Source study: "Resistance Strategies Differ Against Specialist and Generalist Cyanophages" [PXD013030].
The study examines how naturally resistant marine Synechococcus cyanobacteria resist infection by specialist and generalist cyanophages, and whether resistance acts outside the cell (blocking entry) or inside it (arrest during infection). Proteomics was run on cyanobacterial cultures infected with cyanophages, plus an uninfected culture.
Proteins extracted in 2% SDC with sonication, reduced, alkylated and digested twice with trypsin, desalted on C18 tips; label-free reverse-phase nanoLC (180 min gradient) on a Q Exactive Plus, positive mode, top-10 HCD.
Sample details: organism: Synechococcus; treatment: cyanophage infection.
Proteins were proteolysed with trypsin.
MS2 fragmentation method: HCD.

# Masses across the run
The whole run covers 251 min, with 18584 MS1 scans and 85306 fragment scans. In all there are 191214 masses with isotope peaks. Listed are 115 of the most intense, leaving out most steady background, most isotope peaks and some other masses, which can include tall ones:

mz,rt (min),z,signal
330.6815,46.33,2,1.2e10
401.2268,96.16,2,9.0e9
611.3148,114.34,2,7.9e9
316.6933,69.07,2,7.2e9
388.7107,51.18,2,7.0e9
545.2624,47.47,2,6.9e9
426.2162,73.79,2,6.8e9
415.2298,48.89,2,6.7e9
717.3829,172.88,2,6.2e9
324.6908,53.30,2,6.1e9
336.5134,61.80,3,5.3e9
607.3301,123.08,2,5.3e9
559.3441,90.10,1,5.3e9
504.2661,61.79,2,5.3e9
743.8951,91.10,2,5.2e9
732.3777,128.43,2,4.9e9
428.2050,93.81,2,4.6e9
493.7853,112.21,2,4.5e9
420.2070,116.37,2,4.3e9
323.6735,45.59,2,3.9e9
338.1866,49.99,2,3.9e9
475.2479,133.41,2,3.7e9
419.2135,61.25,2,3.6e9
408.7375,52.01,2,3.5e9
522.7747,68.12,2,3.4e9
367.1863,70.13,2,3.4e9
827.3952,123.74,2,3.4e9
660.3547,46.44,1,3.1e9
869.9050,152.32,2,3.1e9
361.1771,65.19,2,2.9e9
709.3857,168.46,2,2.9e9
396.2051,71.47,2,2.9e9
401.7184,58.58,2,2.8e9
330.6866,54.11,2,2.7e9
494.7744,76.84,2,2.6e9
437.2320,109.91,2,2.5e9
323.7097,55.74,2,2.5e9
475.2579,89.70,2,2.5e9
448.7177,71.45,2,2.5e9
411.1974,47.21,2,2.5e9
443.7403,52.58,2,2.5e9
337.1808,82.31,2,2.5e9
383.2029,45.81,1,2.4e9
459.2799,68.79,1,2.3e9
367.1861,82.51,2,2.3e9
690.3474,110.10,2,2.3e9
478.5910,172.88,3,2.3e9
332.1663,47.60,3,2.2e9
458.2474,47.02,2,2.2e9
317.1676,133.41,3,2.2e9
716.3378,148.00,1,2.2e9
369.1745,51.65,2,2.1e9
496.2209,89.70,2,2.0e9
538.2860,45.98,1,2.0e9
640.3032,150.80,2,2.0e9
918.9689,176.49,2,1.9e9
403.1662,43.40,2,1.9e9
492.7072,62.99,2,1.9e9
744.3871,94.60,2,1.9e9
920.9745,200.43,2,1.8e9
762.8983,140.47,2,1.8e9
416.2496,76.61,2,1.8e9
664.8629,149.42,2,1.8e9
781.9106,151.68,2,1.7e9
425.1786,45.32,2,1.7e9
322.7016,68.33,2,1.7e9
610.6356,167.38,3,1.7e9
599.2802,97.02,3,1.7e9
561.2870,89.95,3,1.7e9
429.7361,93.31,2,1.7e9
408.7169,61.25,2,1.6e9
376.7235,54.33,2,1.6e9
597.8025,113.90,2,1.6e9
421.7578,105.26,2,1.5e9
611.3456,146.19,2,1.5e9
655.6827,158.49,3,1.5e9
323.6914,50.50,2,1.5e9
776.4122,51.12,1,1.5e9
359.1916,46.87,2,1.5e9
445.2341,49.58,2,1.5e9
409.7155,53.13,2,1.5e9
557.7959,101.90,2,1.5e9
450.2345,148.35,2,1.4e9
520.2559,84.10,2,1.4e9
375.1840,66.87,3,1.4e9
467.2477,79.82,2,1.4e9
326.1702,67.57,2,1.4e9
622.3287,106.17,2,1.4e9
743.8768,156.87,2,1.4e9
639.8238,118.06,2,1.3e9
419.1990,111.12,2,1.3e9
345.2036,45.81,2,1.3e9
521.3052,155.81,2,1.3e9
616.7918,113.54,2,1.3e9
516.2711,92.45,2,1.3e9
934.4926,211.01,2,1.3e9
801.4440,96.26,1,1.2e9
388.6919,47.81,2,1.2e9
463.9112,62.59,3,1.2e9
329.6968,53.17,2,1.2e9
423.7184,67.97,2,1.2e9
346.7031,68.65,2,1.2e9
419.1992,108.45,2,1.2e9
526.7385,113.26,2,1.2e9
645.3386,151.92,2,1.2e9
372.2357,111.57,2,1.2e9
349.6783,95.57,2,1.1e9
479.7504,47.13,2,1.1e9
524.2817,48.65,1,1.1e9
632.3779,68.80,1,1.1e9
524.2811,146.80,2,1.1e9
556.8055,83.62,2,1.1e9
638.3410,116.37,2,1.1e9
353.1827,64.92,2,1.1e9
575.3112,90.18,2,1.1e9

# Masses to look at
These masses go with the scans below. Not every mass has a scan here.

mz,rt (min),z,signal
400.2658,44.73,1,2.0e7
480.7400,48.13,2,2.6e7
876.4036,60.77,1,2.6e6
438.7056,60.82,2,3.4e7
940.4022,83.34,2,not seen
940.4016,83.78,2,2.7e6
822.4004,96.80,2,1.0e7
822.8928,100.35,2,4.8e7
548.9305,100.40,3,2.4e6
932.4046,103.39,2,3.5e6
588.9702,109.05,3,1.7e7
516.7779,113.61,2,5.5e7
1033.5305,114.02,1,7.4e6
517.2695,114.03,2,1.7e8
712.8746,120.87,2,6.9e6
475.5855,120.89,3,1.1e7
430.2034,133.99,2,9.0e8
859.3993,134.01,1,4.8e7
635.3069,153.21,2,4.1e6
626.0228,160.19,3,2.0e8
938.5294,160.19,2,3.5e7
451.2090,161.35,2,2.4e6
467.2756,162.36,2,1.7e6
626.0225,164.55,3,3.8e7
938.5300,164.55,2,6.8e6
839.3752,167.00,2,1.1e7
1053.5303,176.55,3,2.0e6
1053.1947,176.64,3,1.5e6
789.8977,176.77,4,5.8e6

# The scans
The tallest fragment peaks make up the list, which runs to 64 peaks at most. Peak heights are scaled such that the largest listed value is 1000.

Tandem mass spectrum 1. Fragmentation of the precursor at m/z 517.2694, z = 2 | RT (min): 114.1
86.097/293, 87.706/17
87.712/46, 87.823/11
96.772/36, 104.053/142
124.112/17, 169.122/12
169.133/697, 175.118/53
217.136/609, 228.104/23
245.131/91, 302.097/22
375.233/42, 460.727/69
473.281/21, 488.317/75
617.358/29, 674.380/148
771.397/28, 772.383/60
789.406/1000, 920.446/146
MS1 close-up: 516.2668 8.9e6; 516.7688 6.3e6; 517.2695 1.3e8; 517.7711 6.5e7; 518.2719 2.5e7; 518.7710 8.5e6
Possible identities:
1. LMN(+0.98)GEITVR (prob. 0.99)
Labelled peaks:
ion	m/z
y1	175.118
y3	375.233
y4	488.317
y5	617.358
y6	674.380
y7	789.406
y8	920.446
y8++	460.727
b2	245.131
y7-H2O	771.397
y7-NH3	772.383
a2	217.136
internal N(+0.98)GE	302.097
immonium L/I	86.097
immonium M	104.053

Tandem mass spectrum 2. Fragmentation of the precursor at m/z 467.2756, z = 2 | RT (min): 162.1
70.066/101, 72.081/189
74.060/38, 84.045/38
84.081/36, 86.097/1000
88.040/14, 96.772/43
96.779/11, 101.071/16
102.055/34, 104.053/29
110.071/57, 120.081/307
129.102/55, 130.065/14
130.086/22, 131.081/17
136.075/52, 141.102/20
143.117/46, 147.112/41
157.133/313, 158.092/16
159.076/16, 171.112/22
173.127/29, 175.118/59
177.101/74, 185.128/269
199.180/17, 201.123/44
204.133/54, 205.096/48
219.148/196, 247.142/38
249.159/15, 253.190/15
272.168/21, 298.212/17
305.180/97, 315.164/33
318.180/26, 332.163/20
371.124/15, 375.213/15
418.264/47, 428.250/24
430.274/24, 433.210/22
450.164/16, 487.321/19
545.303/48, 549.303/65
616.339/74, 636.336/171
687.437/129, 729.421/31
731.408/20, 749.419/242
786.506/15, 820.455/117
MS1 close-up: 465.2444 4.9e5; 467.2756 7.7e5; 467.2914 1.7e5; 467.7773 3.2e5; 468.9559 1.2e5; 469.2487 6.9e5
Possible identities:
1. LALSMLTGK (prob. 0.99)
Labelled peaks:
ion	m/z
y1	147.112
y2	204.133
y3	305.180
y4	418.264
y5	549.303
y6	636.336
y7	749.419
y7++	375.213
y8	820.455
b2	185.128
b3	298.212
y1-H2O	129.102
y1-NH3	130.086
y4-NH3++	201.123
y7-H2O	731.408
a2	157.133
internal TG-CO	131.081
internal TG	159.076
internal LSM	332.163
internal SMLT	433.210
immonium T	74.060
immonium K-NH3	84.081
immonium L/I	86.097
immonium M	104.053

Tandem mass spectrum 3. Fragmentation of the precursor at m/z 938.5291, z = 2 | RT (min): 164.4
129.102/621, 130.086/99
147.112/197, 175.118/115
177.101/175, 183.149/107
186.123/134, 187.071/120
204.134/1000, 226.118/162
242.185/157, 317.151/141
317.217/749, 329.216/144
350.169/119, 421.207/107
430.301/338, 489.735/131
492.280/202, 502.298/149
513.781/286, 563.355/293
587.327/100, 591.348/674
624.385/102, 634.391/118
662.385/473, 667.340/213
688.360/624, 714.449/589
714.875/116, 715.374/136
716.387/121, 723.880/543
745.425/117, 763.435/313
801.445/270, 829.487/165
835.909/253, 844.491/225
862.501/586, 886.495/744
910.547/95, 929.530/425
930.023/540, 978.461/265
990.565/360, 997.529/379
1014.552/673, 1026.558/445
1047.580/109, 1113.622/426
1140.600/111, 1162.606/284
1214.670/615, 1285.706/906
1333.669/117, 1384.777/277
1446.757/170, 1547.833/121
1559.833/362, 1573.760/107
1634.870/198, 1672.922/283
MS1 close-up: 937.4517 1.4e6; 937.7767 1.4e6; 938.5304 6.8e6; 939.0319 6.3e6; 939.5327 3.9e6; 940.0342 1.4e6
Possible identities:
1. KLSYVATVQGN(+0.98)GNLLIGK (prob. 0.99)
Labelled peaks:
ion	m/z
y1	147.112
y2	204.134
y3	317.217
y4	430.301
y7	714.449
y9	886.495
y10	1014.552
y11	1113.622
y12	1214.670
y13	1285.706
y14	1384.777
y15	1547.833
y16	1634.870
b2	242.185
b3	329.216
b4	492.280
b5	591.348
b6	662.385
b7	763.435
b8	862.501
b9	990.565
b10	1047.580
b11	1162.606
b13	1333.669
b13++	667.340
b14	1446.757
b14++	723.880
b15	1559.833
b16	1672.922
y1-H2O	129.102
y1-NH3	130.086
y2-H2O	186.123
y10-NH3	997.529
b7-H2O	745.425
b8-H2O	844.491
b14-H2O++	714.875
b14-NH3++	715.374
a5	563.355
a6	634.391
p-H2O++	929.530
internal SYV	350.169
internal SYVA	421.207
p-H2O++ isotope	930.023

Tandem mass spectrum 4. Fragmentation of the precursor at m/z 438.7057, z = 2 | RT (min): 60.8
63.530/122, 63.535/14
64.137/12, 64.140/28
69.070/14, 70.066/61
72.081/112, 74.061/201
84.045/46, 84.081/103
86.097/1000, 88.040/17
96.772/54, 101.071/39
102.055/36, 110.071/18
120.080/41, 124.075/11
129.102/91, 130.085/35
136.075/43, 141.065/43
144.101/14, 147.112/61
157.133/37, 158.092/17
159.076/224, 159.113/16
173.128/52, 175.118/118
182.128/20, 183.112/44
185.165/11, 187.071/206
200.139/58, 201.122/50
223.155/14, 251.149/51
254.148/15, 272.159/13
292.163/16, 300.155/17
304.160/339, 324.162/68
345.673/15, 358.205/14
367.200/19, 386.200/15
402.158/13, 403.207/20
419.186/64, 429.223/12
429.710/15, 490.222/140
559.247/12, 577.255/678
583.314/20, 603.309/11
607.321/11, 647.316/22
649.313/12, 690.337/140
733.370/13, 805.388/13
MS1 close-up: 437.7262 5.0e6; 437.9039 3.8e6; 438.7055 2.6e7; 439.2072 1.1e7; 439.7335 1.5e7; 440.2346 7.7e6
Possible identities:
1. DAISADER (prob. 0.99)
Labelled peaks:
ion	m/z
y1	175.118
y2	304.160
y3	419.186
y4	490.222
y5	577.255
y6	690.337
y6++	345.673
b2	187.071
b3	300.155
y1-NH3	158.092
y3-NH3	402.158
y5-H2O	559.247
a1	88.040
a2	159.076
a3	272.159
internal IS-CO	173.128
internal IS-H2O	183.112
internal IS	201.122
immonium E-H2O	84.045
immonium L/I	86.097
immonium E	102.055

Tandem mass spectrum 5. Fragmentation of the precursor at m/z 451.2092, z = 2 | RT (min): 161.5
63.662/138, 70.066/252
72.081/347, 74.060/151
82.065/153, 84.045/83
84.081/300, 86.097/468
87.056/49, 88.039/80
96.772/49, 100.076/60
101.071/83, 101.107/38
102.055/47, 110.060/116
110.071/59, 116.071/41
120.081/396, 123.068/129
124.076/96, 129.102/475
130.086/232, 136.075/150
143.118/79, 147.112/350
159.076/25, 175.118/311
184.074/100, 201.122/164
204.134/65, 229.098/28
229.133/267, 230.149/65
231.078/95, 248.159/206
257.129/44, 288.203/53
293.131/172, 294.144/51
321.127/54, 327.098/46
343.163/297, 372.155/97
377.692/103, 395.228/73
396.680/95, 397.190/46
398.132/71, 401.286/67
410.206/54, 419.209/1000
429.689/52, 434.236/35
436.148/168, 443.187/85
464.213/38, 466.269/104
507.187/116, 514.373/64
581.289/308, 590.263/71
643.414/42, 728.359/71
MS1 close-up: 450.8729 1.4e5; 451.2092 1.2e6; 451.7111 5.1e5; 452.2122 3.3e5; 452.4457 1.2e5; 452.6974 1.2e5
Possible identities:
1. (+42.01)-MFDAFTK (prob. 0.99)
Labelled peaks:
ion	m/z
y1	147.112
y2	248.159
y3	395.228
y4	466.269
y5	581.289
y6	728.359
b2	321.127
b3	436.148
b4	507.187
y1-H2O	129.102
y1-NH3	130.086
y2-H2O	230.149
a2	293.131
immonium T	74.060
immonium K-NH3	84.081
immonium D	88.039
immonium K	101.107
immonium F	120.081

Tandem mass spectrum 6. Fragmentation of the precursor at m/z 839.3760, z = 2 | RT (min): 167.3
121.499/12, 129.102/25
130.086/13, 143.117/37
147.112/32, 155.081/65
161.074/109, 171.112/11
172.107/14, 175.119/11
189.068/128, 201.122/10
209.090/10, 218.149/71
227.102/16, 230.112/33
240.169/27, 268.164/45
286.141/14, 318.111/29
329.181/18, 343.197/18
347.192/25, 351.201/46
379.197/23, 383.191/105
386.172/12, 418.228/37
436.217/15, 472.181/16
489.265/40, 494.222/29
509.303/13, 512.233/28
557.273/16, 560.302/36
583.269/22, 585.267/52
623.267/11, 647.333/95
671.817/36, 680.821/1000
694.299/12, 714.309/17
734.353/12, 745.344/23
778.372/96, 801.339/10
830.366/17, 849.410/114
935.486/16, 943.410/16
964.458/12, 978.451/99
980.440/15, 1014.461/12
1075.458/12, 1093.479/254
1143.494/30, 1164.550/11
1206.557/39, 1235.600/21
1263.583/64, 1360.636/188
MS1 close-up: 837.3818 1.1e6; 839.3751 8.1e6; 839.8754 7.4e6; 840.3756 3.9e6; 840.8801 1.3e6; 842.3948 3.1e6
Possible identities:
1. GMEPGIDEAM(+15.99)T(+27.99)AAAAAK (prob. 0.85)
2. other (prob. 0.15)
Labelled peaks:
ion	m/z
y1	147.112
y2	218.149
y8	778.372
y9	849.410
y10	978.451
y11	1093.479
y12	1206.557
y13	1263.583
y14	1360.636
y14++	680.821
y15++	745.344
b2	189.068
b3	318.111
b5	472.181
b6	585.267
y1-H2O	129.102
y1-NH3	130.086
y2-NH3	201.122
y4-NH3	343.197
y11-H2O	1075.458
y14-H2O++	671.817
a2	161.074
a6	557.273
p-H2O++	830.366
internal GI-CO	143.117
internal PG	155.081
internal GI	171.112
internal EP-H2O	209.090
internal EP	227.102
internal PGI	268.164
internal GID	286.141
internal PGID	383.191
internal PGIDE	512.233
internal PGIDEA	583.269

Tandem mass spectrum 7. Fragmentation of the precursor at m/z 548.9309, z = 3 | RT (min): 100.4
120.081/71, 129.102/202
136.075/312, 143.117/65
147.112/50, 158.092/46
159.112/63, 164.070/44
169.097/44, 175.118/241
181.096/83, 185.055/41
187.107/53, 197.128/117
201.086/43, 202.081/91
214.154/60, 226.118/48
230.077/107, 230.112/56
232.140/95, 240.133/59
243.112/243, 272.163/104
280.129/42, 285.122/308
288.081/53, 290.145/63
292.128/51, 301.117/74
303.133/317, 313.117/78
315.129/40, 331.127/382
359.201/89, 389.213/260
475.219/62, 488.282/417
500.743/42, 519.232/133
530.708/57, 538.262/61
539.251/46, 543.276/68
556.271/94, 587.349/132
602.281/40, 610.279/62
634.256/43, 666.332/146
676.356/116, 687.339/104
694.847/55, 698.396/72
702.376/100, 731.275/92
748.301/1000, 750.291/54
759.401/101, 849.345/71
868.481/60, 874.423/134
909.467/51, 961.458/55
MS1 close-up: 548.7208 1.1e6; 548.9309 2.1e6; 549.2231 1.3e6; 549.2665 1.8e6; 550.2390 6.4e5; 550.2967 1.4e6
Possible identities:
1. QIAENAGSN(+0.98)GDVVVDR (prob. 0.99)
Labelled peaks:
ion	m/z
y1	175.118
y2	290.145
y3	389.213
y4	488.282
y5	587.349
y6	702.376
y7	759.401
y8	874.423
y9	961.458
y12++	602.281
b5	556.271
y1-NH3	158.092
b5-H2O	538.262
b6-NH3	610.279
a2	214.154
internal N(+0.98)GD	288.081
internal AEN	315.129

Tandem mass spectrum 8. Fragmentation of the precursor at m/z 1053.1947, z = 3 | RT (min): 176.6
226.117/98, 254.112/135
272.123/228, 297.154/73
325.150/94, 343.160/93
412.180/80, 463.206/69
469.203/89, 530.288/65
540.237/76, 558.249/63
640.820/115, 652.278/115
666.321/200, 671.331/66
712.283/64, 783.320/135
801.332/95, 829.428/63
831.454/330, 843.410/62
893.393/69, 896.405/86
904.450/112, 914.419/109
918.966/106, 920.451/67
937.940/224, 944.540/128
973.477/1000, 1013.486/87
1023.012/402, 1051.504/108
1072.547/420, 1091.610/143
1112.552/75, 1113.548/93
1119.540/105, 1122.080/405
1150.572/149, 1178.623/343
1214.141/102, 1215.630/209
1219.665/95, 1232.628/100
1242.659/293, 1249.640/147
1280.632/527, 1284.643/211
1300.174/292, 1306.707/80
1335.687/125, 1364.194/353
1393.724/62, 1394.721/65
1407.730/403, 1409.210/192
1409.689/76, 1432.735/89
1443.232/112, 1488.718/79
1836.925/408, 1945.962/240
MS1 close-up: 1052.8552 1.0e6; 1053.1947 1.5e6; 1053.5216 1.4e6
Possible identities:
1. EAAASGADGALVVVPYYNKPPQEGLEAHFR isolated at M+1 (prob. 0.99)
Labelled peaks:
ion	m/z
y7	829.428
y11	1280.632
y11++	640.820
y16	1945.962
y16++	973.477
y17++	1023.012
y18++	1072.547
y19++	1122.080
y20++	1178.623
y21++	1214.141
y22++	1242.659
y23++	1300.174
y24++	1335.687
y25++	1364.194
y27++	1443.232
b3	272.123
b4	343.160
b7	558.249
b10	801.332
b11	914.419
b12	1013.486
b13	1112.552
b25++	1249.640
b3-H2O	254.112
b4-H2O	325.150
b5-H2O	412.180
b6-H2O	469.203
b7-H2O	540.237
b9-H2O	712.283
b10-H2O	783.320
b11-H2O	896.405
b28-NH3++	1409.689
internal PQ	226.117
internal PYYNK	666.321
b13 isotope	1113.548

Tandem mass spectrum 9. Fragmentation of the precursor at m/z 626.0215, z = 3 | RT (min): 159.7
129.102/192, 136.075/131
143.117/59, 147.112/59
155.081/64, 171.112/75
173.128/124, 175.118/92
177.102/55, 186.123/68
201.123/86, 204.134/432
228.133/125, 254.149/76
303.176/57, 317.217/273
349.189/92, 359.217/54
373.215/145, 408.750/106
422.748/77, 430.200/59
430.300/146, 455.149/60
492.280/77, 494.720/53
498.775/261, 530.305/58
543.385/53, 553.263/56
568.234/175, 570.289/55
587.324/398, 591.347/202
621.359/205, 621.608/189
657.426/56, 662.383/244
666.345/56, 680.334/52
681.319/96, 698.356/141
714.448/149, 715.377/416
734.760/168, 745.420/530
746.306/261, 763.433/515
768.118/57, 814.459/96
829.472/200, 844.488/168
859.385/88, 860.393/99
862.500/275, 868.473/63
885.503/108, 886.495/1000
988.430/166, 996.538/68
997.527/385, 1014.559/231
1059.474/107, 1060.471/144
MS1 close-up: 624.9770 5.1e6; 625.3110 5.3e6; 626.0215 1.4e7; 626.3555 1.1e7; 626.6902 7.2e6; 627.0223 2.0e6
The same neutral mass as scan 3, at another charge, but 5 min earlier. Recurring here: scan 3's b8, y1, y2, y3, y4, y7, y9 and y10.
Possible identities:
1. KLSYVATVQGN(+0.98)GNLLIGK (prob. 0.99)
Labelled peaks:
ion	m/z
y1	147.112
y2	204.134
y3	317.217
y4	430.300
y5	543.385
y6	657.426
y7	714.448
y8	829.472
y9	886.495
y10	1014.559
b4	492.280
b5	591.347
b6	662.383
b7	763.433
b8	862.500
y1-H2O	129.102
y2-H2O	186.123
y10-NH3	997.527
b7-H2O	745.420
b7-H2O++	373.215
b8-H2O	844.488
b8-H2O++	422.748
internal VA-CO	143.117
internal VA	171.112
internal LS-CO	173.128
internal LS	201.123
internal VQ	228.133
immonium Y	136.075

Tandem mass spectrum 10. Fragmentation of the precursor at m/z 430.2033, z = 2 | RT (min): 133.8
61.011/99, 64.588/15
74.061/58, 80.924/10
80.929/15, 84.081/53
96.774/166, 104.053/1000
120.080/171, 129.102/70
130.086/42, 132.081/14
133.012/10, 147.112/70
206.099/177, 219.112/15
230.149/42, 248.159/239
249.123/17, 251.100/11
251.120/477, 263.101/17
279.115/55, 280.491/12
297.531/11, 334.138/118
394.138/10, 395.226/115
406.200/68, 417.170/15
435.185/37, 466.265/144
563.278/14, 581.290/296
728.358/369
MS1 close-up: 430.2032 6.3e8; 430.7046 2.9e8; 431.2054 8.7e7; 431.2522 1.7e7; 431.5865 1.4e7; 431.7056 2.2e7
Relative to scan 5, this peptide measures about 42.01 Da lighter. Recurring here: that scan's y1, y2, y3, y4, y5 and y6. Shifted by that mass: that scan's b2 to 279.115, b3 to 394.138.
Possible identities:
1. MFDAFTK (prob. 0.99)
Labelled peaks:
ion	m/z
y1	147.112
y2	248.159
y3	395.226
y4	466.265
y5	581.290
y6	728.358
b2	279.115
b3	394.138
y1-H2O	129.102
y1-NH3	130.086
y2-H2O	230.149
y5-H2O	563.278
a2	251.120
internal AF	219.112
internal FT	249.123
internal FD	263.101
internal FDA	334.138
internal DAFT	435.185
immonium T	74.061
immonium K-NH3	84.081
immonium M	104.053
immonium F	120.080

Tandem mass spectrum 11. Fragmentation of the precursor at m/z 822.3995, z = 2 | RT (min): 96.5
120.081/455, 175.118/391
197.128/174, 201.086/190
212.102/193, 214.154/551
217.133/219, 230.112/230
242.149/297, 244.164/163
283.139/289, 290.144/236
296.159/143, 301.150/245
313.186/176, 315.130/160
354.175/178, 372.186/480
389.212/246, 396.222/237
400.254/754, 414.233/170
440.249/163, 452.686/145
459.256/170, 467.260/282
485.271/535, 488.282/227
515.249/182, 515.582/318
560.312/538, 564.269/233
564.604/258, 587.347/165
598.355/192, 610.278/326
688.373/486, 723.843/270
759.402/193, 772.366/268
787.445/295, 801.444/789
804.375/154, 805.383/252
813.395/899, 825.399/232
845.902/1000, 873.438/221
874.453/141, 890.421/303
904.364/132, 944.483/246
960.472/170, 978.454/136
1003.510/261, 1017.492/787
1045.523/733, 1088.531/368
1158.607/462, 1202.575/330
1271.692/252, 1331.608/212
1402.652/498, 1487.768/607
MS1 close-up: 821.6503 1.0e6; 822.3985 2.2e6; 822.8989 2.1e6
Relative to scan 7, this peptide measures about 0.99 Da lighter. The peaks in common include that scan's y1, y2, y3, y4, y5 and y7. Moved by the same mass: that scan's y8 to 873.438, y9 to 960.472.
Possible identities:
1. QIAENAGSNGDVVVDR (prob. 0.99)
Labelled peaks:
ion	m/z
y1	175.118
y2	290.144
y3	389.212
y4	488.282
y5	587.347
y7	759.402
y8	873.438
y9	960.472
y10	1017.492
y11	1088.531
y12	1202.575
y13	1331.608
y14	1402.652
b2	242.149
b3	313.186
y3-NH3	372.186
b3-NH3	296.159
b6-NH3	610.278
a2	214.154
p-H2O++	813.395
internal AEN	315.130

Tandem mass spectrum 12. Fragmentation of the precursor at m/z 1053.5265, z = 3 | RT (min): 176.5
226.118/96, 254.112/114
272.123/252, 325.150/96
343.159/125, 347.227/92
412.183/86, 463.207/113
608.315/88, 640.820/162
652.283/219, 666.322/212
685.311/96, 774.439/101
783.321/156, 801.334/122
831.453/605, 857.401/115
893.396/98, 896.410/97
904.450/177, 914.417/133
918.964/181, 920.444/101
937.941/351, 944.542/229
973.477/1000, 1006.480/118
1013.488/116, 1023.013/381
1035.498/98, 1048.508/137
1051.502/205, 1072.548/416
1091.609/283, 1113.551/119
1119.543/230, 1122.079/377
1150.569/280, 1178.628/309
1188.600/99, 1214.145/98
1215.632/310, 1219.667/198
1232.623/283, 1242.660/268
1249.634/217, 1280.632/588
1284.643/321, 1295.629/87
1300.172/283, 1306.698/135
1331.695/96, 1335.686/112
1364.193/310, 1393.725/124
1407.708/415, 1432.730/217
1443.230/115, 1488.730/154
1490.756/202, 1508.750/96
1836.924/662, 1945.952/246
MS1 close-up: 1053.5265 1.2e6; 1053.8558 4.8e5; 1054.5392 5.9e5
Possible identities:
1. EAAASGADGALVVVPYYNKPPQEGLEAHFR isolated at M+2 (prob. 0.90)
Labelled peaks:
ion	m/z
y11	1280.632
y11++	640.820
y16	1945.952
y16++	973.477
y17++	1023.013
y18++	1072.548
y19++	1122.079
y20++	1178.628
y21++	1214.145
y22++	1242.660
y23++	1300.172
y24++	1335.686
y25++	1364.193
y26++	1407.708
y27++	1443.230
b3	272.123
b4	343.159
b10	801.334
b11	914.417
b12	1013.488
b25++	1249.634
b3-H2O	254.112
b4-H2O	325.150
b5-H2O	412.183
b10-H2O	783.321
b11-H2O	896.410
internal PQ	226.118
internal PYYNK	666.322

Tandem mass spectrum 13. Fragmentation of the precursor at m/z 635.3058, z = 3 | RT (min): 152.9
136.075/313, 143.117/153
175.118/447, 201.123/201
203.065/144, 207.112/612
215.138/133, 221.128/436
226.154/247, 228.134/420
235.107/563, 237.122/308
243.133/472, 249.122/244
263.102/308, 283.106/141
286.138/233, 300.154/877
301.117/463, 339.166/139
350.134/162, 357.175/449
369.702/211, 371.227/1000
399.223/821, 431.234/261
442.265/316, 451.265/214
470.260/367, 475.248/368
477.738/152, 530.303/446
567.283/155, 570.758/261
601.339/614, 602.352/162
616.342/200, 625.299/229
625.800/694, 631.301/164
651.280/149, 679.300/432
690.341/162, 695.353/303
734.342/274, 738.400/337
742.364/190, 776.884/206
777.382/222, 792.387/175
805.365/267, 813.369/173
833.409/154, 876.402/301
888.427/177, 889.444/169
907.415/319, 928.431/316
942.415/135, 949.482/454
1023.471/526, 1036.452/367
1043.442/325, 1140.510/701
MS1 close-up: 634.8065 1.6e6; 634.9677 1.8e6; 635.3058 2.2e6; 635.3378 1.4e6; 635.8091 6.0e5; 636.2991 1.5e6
Possible identities:
1. SDFYKDNFFHAVGAQR isolated at M+2 (prob. 0.99)
Labelled peaks:
ion	m/z
y1	175.118
y4	431.234
y5	530.303
y6	601.339
y7	738.400
y7++	369.702
y11++	631.301
y12++	695.353
y13++	776.884
y14+++	567.283
b2	203.065
b3	350.134
b10++	651.280
immonium Y	136.075
y13++ isotope	777.382

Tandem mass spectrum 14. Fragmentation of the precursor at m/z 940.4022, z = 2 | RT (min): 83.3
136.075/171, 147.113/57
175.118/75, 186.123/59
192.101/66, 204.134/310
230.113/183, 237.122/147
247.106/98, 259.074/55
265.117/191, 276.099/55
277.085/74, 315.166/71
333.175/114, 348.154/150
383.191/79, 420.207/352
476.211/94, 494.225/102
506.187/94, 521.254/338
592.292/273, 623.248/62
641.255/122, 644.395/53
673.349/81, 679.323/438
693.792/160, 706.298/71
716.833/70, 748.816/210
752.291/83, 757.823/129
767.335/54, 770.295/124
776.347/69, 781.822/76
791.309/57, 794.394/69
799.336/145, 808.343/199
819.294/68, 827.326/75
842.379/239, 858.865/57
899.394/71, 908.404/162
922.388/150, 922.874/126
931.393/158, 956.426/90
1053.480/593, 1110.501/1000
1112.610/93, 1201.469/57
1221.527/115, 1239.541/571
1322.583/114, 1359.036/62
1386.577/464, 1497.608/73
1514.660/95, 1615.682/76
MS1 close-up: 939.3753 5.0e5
Possible identities:
1. YTTQM(+15.99)EGPNYSATSEGK (prob. 0.99)
Labelled peaks:
ion	m/z
y1	147.113
y2	204.134
y3	333.175
y4	420.207
y5	521.254
y6	592.292
y7	679.323
y8	842.379
y9	956.426
y10	1053.480
y11	1110.501
y12	1239.541
y13	1386.577
y13++	693.792
y14++	757.823
y15	1615.682
y15++	808.343
y16++	858.865
b2	265.117
b4	494.225
b5	641.255
b6	770.295
b7	827.326
b10	1201.469
y2-H2O	186.123
y3-H2O	315.166
y12-H2O	1221.527
y13-CH4SO	1322.583
y14-NH3	1497.608
y14-H2O++	748.816
y15-CH4SO++	776.347
y15-H2O++	799.336
b2-H2O	247.106
b3-H2O	348.154
b4-H2O	476.211
b5-H2O	623.248
b6-CH4SO	706.298
b6-H2O	752.291
a2	237.122
p-CH4SO++	908.404
p-H2O++	931.393
internal TQ	230.113
internal M(+15.99)E-H2O	259.074
internal QM(+15.99)	276.099
internal M(+15.99)E	277.085
internal TQM(+15.99)E	506.187
immonium Y	136.075

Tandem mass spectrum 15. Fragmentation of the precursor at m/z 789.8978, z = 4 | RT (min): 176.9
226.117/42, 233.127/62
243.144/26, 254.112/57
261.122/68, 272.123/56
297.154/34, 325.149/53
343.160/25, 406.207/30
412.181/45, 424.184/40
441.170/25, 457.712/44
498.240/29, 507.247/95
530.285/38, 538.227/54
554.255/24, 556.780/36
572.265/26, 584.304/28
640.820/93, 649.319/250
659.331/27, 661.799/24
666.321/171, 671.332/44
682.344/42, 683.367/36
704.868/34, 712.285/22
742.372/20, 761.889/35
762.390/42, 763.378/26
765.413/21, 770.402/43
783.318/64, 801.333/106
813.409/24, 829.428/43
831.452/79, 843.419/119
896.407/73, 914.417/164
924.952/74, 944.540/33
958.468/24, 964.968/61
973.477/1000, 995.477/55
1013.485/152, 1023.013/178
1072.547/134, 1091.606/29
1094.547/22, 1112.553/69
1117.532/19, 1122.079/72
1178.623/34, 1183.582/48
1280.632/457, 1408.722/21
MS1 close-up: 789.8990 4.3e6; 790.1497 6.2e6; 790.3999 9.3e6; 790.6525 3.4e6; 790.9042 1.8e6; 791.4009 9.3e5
Possible identities:
1. EAAASGADGALVVVPYYNKPPQEGLEAHFR (prob. 0.99)
Labelled peaks:
ion	m/z
y4	530.285
y7	829.428
y8	958.468
y10	1183.582
y11	1280.632
y11++	640.820
y12	1408.722
y12++	704.868
y13++	761.889
y14++	843.419
y15++	924.952
y16++	973.477
y16+++	649.319
y17++	1023.013
y17+++	682.344
y18++	1072.547
y19++	1122.079
y20++	1178.623
b3	272.123
b4	343.160
b10	801.333
b11	914.417
b12	1013.485
b13	1112.553
y16-NH3++	964.968
b3-H2O	254.112
b4-H2O	325.149
b5-H2O	412.181
b9-H2O	712.285
b10-H2O	783.318
b11-H2O	896.407
b12-H2O	995.477
b13-H2O	1094.547
internal PQ	226.117
internal PY-CO	233.127
internal NK	243.144
internal PY	261.122
internal YNK	406.207
internal PYY	424.184
internal PYYN	538.227
internal PYYNK	666.321
internal PYYNKP	763.378
y13++ isotope	762.390

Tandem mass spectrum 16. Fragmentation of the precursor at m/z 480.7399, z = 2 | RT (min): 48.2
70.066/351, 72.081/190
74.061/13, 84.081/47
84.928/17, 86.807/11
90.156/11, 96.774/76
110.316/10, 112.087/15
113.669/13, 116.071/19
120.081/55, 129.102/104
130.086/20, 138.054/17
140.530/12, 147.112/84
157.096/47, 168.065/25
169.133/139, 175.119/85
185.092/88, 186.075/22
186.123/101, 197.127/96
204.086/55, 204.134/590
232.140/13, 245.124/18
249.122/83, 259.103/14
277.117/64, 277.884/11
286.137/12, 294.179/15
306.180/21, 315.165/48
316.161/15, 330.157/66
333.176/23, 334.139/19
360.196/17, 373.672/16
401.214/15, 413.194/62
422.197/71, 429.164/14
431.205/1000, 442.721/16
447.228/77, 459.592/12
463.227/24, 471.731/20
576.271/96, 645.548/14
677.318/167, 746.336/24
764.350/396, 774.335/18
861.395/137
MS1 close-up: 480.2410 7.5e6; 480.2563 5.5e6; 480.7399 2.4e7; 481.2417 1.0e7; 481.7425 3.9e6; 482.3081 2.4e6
Possible identities:
1. VPSTESQGR (prob. 0.99)
Labelled peaks:
ion	m/z
y1	175.119
y2	232.140
y3	360.196
y4	447.228
y5	576.271
y6	677.318
y7	764.350
y8	861.395
y8++	431.205
b2	197.127
y6-H2O++	330.157
y7-H2O	746.336
y7-H2O++	373.672
y8-H2O++	422.197
a2	169.133
p-H2O++	471.731
internal PS-CO	157.096
internal PS	185.092
internal PST	286.137
immonium P	70.066
immonium V	72.081
immonium T	74.061
immonium R-NH3	112.087

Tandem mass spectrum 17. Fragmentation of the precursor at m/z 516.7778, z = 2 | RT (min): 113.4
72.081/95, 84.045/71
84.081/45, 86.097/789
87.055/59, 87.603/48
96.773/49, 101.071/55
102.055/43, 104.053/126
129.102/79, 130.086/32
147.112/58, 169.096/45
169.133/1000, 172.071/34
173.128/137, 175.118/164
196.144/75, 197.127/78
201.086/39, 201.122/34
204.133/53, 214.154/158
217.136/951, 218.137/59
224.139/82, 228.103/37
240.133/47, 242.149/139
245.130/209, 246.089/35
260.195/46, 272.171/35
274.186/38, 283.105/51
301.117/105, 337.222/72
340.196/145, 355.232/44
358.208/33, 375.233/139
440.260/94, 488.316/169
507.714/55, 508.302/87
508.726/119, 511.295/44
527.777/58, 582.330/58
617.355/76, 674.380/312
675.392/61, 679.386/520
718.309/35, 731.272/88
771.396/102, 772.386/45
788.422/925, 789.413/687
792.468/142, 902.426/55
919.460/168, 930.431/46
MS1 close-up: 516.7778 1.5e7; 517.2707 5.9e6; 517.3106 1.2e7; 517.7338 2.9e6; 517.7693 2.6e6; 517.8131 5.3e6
Compared with scan 1, this peptide measures about 0.98 Da lighter. The peaks in common include that scan's b2, y1, y3, y4, y5 and y6. Moved by the same mass: scan 1's y7 to 788.422, y8 to 919.460.
Possible identities:
1. LMNGEITVR (prob. 0.99)
Labelled peaks:
ion	m/z
y1	175.118
y2	274.186
y3	375.233
y4	488.316
y5	617.355
y6	674.380
y7	788.422
y8	919.460
b2	245.130
y3-NH3	358.208
y7-NH3	771.396
y8-NH3	902.426
a2	217.136
internal NG	172.071
internal TV-CO	173.128
internal TV	201.122
internal MN	246.089
immonium V	72.081
immonium E-H2O	84.045
immonium L/I	86.097
immonium N	87.055
immonium E	102.055
immonium M	104.053
a2 isotope	218.137

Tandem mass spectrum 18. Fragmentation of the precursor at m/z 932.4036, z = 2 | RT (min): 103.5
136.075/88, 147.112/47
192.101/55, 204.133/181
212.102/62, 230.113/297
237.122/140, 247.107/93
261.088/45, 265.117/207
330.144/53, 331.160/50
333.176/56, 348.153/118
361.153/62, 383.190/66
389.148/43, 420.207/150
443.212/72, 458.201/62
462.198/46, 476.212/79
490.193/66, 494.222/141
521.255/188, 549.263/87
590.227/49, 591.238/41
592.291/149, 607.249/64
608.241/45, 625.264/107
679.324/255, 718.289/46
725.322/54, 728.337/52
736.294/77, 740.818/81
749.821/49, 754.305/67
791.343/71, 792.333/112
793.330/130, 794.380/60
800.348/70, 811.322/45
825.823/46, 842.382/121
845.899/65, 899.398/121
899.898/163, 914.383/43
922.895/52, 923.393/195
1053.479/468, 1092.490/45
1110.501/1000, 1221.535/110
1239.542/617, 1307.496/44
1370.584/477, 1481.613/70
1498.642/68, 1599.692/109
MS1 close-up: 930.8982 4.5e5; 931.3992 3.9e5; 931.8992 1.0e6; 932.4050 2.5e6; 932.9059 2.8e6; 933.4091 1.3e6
Relative to scan 14, the neutral mass is about 16.00 Da lighter. The peaks in common include scan 14's y4, y5, y6, y7, y8, y10, y11 and y12. Shifted by that mass, divided by the ion's charge: that scan's b5 to 625.264, b6 to 754.305, b7 to 811.322, y13 to 1370.584, y14++ to 749.821.
Possible identities:
1. YTTQMEGPNYSATSEGK (prob. 0.99)
Labelled peaks:
ion	m/z
y1	147.112
y2	204.133
y3	333.176
y4	420.207
y5	521.255
y6	592.291
y7	679.324
y8	842.382
y10	1053.479
y11	1110.501
y12	1239.542
y13	1370.584
y14	1498.642
y14++	749.821
y15	1599.692
y15++	800.348
b2	265.117
b4	494.222
b5	625.264
b6	754.305
b7	811.322
y11-H2O	1092.490
y12-H2O	1221.535
y14-NH3	1481.613
y14-H2O++	740.818
y15-H2O++	791.343
b2-H2O	247.107
b3-H2O	348.153
b4-H2O	476.212
b5-H2O	607.249
b5-NH3	608.241
b6-H2O	736.294
a2	237.122
p-H2O++	923.393
internal PN	212.102
internal TQ	230.113
internal ME	261.088
internal TTQ	331.160
internal TQM	361.153
internal QME	389.148
internal TTQM	462.198
internal TQME	490.193
immonium Y	136.075

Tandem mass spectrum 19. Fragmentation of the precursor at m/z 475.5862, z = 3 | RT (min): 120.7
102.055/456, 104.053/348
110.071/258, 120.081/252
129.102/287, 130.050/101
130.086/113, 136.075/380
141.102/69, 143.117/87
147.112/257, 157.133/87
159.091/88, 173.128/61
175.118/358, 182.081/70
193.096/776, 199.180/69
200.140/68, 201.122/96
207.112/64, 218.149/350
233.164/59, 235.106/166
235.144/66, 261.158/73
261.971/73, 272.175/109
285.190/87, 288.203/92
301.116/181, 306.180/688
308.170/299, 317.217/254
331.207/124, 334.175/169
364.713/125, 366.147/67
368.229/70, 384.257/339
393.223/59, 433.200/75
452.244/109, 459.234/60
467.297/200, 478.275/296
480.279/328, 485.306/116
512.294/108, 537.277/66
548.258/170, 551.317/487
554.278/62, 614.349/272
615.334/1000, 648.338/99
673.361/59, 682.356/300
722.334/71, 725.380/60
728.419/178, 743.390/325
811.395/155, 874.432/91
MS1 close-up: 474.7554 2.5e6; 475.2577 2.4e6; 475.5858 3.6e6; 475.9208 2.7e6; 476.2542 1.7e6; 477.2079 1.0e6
Possible identities:
1. KGVVTEEMAYVAK (prob. 0.99)
Labelled peaks:
ion	m/z
y1	147.112
y2	218.149
y3	317.217
y4	480.279
y5	551.317
y6	682.356
y7	811.395
b3	285.190
b4	384.257
b5	485.306
b6	614.349
b7	743.390
b8	874.432
y1-H2O	129.102
y1-NH3	130.086
y2-H2O	200.140
y2-NH3	201.122
b5-H2O	467.297
b7-H2O	725.380
internal AYV	334.175
internal MAY	366.147
immonium E	102.055
immonium M	104.053
immonium Y	136.075

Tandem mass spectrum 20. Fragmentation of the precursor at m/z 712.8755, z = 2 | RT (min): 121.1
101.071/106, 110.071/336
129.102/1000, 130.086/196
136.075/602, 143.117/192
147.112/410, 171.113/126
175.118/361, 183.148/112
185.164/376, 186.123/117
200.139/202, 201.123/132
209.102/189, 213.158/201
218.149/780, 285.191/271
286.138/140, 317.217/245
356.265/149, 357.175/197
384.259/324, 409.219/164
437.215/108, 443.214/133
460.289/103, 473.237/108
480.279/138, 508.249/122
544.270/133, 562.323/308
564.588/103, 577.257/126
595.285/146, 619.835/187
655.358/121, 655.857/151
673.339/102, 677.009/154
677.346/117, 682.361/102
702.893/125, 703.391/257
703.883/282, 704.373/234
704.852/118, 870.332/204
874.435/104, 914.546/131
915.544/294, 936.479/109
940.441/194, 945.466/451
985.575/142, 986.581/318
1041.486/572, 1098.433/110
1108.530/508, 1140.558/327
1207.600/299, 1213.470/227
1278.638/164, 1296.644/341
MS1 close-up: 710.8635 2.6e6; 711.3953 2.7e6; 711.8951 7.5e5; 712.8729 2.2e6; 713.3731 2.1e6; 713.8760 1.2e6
Same neutral mass as scan 19, at another charge and at about the same time. The peaks in common include that scan's b3, b4, b8, y1, y2, y3, y4 and y6.
Possible identities:
1. KGVVTEEMAYVAK (prob. 0.99)
Labelled peaks:
ion	m/z
y1	147.112
y2	218.149
y3	317.217
y4	480.279
y6	682.361
y8	940.441
y9	1041.486
y10	1140.558
y12	1296.644
b2	186.123
b3	285.191
b4	384.259
b8	874.435
b9	945.466
b9++	473.237
b10	1108.530
b11	1207.600
b12	1278.638
y1-H2O	129.102
y1-NH3	130.086
y2-H2O	200.139
y2-NH3	201.123
a4	356.265
internal VA-CO	143.117
internal VA	171.113
immonium Y	136.075

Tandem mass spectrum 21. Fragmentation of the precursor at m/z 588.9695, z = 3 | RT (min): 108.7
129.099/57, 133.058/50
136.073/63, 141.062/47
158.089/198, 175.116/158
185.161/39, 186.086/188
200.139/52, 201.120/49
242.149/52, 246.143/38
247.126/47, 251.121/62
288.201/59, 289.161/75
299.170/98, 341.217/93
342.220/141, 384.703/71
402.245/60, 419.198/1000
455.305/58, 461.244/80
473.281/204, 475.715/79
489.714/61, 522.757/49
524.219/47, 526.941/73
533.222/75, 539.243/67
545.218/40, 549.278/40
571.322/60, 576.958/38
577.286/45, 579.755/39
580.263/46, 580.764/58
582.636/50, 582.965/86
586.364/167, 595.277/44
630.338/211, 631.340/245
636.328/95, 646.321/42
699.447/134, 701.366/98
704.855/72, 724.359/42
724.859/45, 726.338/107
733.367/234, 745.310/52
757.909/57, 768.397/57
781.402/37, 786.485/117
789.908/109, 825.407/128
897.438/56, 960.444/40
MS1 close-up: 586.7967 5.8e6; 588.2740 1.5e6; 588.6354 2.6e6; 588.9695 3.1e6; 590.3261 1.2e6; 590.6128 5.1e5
Possible identities: none found

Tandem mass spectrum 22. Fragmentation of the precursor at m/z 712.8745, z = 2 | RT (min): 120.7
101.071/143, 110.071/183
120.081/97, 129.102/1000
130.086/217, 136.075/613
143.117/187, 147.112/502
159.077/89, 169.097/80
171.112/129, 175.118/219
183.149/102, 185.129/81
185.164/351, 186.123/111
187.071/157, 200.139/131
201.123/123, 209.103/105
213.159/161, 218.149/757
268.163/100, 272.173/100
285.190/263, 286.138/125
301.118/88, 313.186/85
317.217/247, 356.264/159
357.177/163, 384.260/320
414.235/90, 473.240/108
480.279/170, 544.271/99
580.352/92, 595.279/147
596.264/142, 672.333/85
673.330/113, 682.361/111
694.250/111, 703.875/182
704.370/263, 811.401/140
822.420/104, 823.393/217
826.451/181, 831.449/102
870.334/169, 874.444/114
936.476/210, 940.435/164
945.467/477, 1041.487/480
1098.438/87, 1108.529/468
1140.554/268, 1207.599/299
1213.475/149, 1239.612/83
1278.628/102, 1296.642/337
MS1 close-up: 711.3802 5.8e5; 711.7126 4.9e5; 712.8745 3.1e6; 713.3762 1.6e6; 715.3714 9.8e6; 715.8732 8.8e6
The same precursor as scan 20 and at about the same time. Recurring here: that scan's y2, y3, y4, y6, y8, y9, y10 and y12.
Possible identities:
1. KGVVTEEMAYVAK (prob. 0.99)
Labelled peaks:
ion	m/z
y1	147.112
y2	218.149
y3	317.217
y4	480.279
y6	682.361
y7	811.401
y8	940.435
y9	1041.487
y10	1140.554
y11	1239.612
y12	1296.642
b2	186.123
b3	285.190
b4	384.260
b9	945.467
b9++	473.240
b10	1108.529
b11	1207.599
b12	1278.628
y1-H2O	129.102
y1-NH3	130.086
y2-H2O	200.139
y2-NH3	201.123
b2-NH3	169.097
b3-NH3	268.163
a4	356.264
p-H2O++	703.875
internal VA-CO	143.117
internal VA	171.112
immonium Y	136.075

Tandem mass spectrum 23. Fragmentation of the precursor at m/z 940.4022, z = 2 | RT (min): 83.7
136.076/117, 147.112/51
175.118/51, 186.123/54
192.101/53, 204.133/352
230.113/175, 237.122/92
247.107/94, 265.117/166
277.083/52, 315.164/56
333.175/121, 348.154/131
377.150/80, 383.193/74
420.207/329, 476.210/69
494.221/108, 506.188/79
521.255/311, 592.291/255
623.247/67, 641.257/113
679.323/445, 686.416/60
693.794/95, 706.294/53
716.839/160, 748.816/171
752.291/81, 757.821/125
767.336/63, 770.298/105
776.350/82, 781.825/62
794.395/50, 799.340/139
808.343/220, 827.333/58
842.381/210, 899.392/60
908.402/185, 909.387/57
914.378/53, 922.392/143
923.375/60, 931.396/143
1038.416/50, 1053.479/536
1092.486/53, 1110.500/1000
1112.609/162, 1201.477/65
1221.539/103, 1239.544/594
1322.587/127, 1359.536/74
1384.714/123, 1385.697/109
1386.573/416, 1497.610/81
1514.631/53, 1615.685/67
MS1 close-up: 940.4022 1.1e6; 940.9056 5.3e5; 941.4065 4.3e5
The same precursor as scan 14 and at about the same time. The peaks in common include that scan's y10, y11, y12, y13, y13++, y14++, y15 and y15++.
Possible identities:
1. YTTQM(+15.99)EGPNYSATSEGK (prob. 0.99)
Labelled peaks:
ion	m/z
y1	147.112
y2	204.133
y3	333.175
y4	420.207
y5	521.255
y6	592.291
y7	679.323
y8	842.381
y10	1053.479
y11	1110.500
y12	1239.544
y13	1386.573
y13++	693.794
y14	1514.631
y14++	757.821
y15	1615.685
y15++	808.343
b2	265.117
b4	494.221
b5	641.257
b6	770.298
b9	1038.416
b10	1201.477
b12	1359.536
y2-H2O	186.123
y3-H2O	315.164
y11-H2O	1092.486
y12-H2O	1221.539
y13-CH4SO	1322.587
y14-NH3	1497.610
y14-H2O++	748.816
y15-CH4SO++	776.350
y15-H2O++	799.340
b2-H2O	247.107
b3-H2O	348.154
b4-H2O	476.210
b5-H2O	623.247
b6-H2O	752.291
a2	237.122
p-CH4SO++	908.402
p-H2O++	931.396
internal TQ	230.113
internal M(+15.99)E	277.083
internal TQM(+15.99)	377.150
internal TQM(+15.99)E	506.188
immonium Y	136.076

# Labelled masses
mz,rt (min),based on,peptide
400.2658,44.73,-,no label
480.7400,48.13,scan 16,VPSTESQGR
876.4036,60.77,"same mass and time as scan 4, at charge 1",DAISADER
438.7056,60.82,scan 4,DAISADER
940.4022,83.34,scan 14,YTTQM(+15.99)EGPNYSATSEGK
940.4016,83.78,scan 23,YTTQM(+15.99)EGPNYSATSEGK
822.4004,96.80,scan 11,QIAENAGSNGDVVVDR
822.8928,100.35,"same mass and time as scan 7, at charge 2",QIAENAGSN(+0.98)GDVVVDR
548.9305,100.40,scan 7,QIAENAGSN(+0.98)GDVVVDR
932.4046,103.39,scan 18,YTTQMEGPNYSATSEGK
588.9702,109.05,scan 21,no label
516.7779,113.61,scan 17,LMNGEITVR
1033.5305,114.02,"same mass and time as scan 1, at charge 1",LMN(+0.98)GEITVR
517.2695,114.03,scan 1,LMN(+0.98)GEITVR
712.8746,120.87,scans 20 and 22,KGVVTEEMAYVAK
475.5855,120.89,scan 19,KGVVTEEMAYVAK
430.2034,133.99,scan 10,MFDAFTK
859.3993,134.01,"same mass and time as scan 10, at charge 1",MFDAFTK
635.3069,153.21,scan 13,SDFYKDNFFHAVGAQR isolated at M+2
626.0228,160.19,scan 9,KLSYVATVQGN(+0.98)GNLLIGK
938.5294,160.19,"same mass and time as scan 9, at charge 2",KLSYVATVQGN(+0.98)GNLLIGK
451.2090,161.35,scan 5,(+42.01)-MFDAFTK
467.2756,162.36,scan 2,LALSMLTGK
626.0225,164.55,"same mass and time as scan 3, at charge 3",KLSYVATVQGN(+0.98)GNLLIGK
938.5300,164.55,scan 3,KLSYVATVQGN(+0.98)GNLLIGK
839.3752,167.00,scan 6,GMEPGIDEAM(+15.99)T(+27.99)AAAAAK
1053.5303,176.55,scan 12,EAAASGADGALVVVPYYNKPPQEGLEAHFR isolated at M+2
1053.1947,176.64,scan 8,EAAASGADGALVVVPYYNKPPQEGLEAHFR isolated at M+1
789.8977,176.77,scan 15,EAAASGADGALVVVPYYNKPPQEGLEAHFR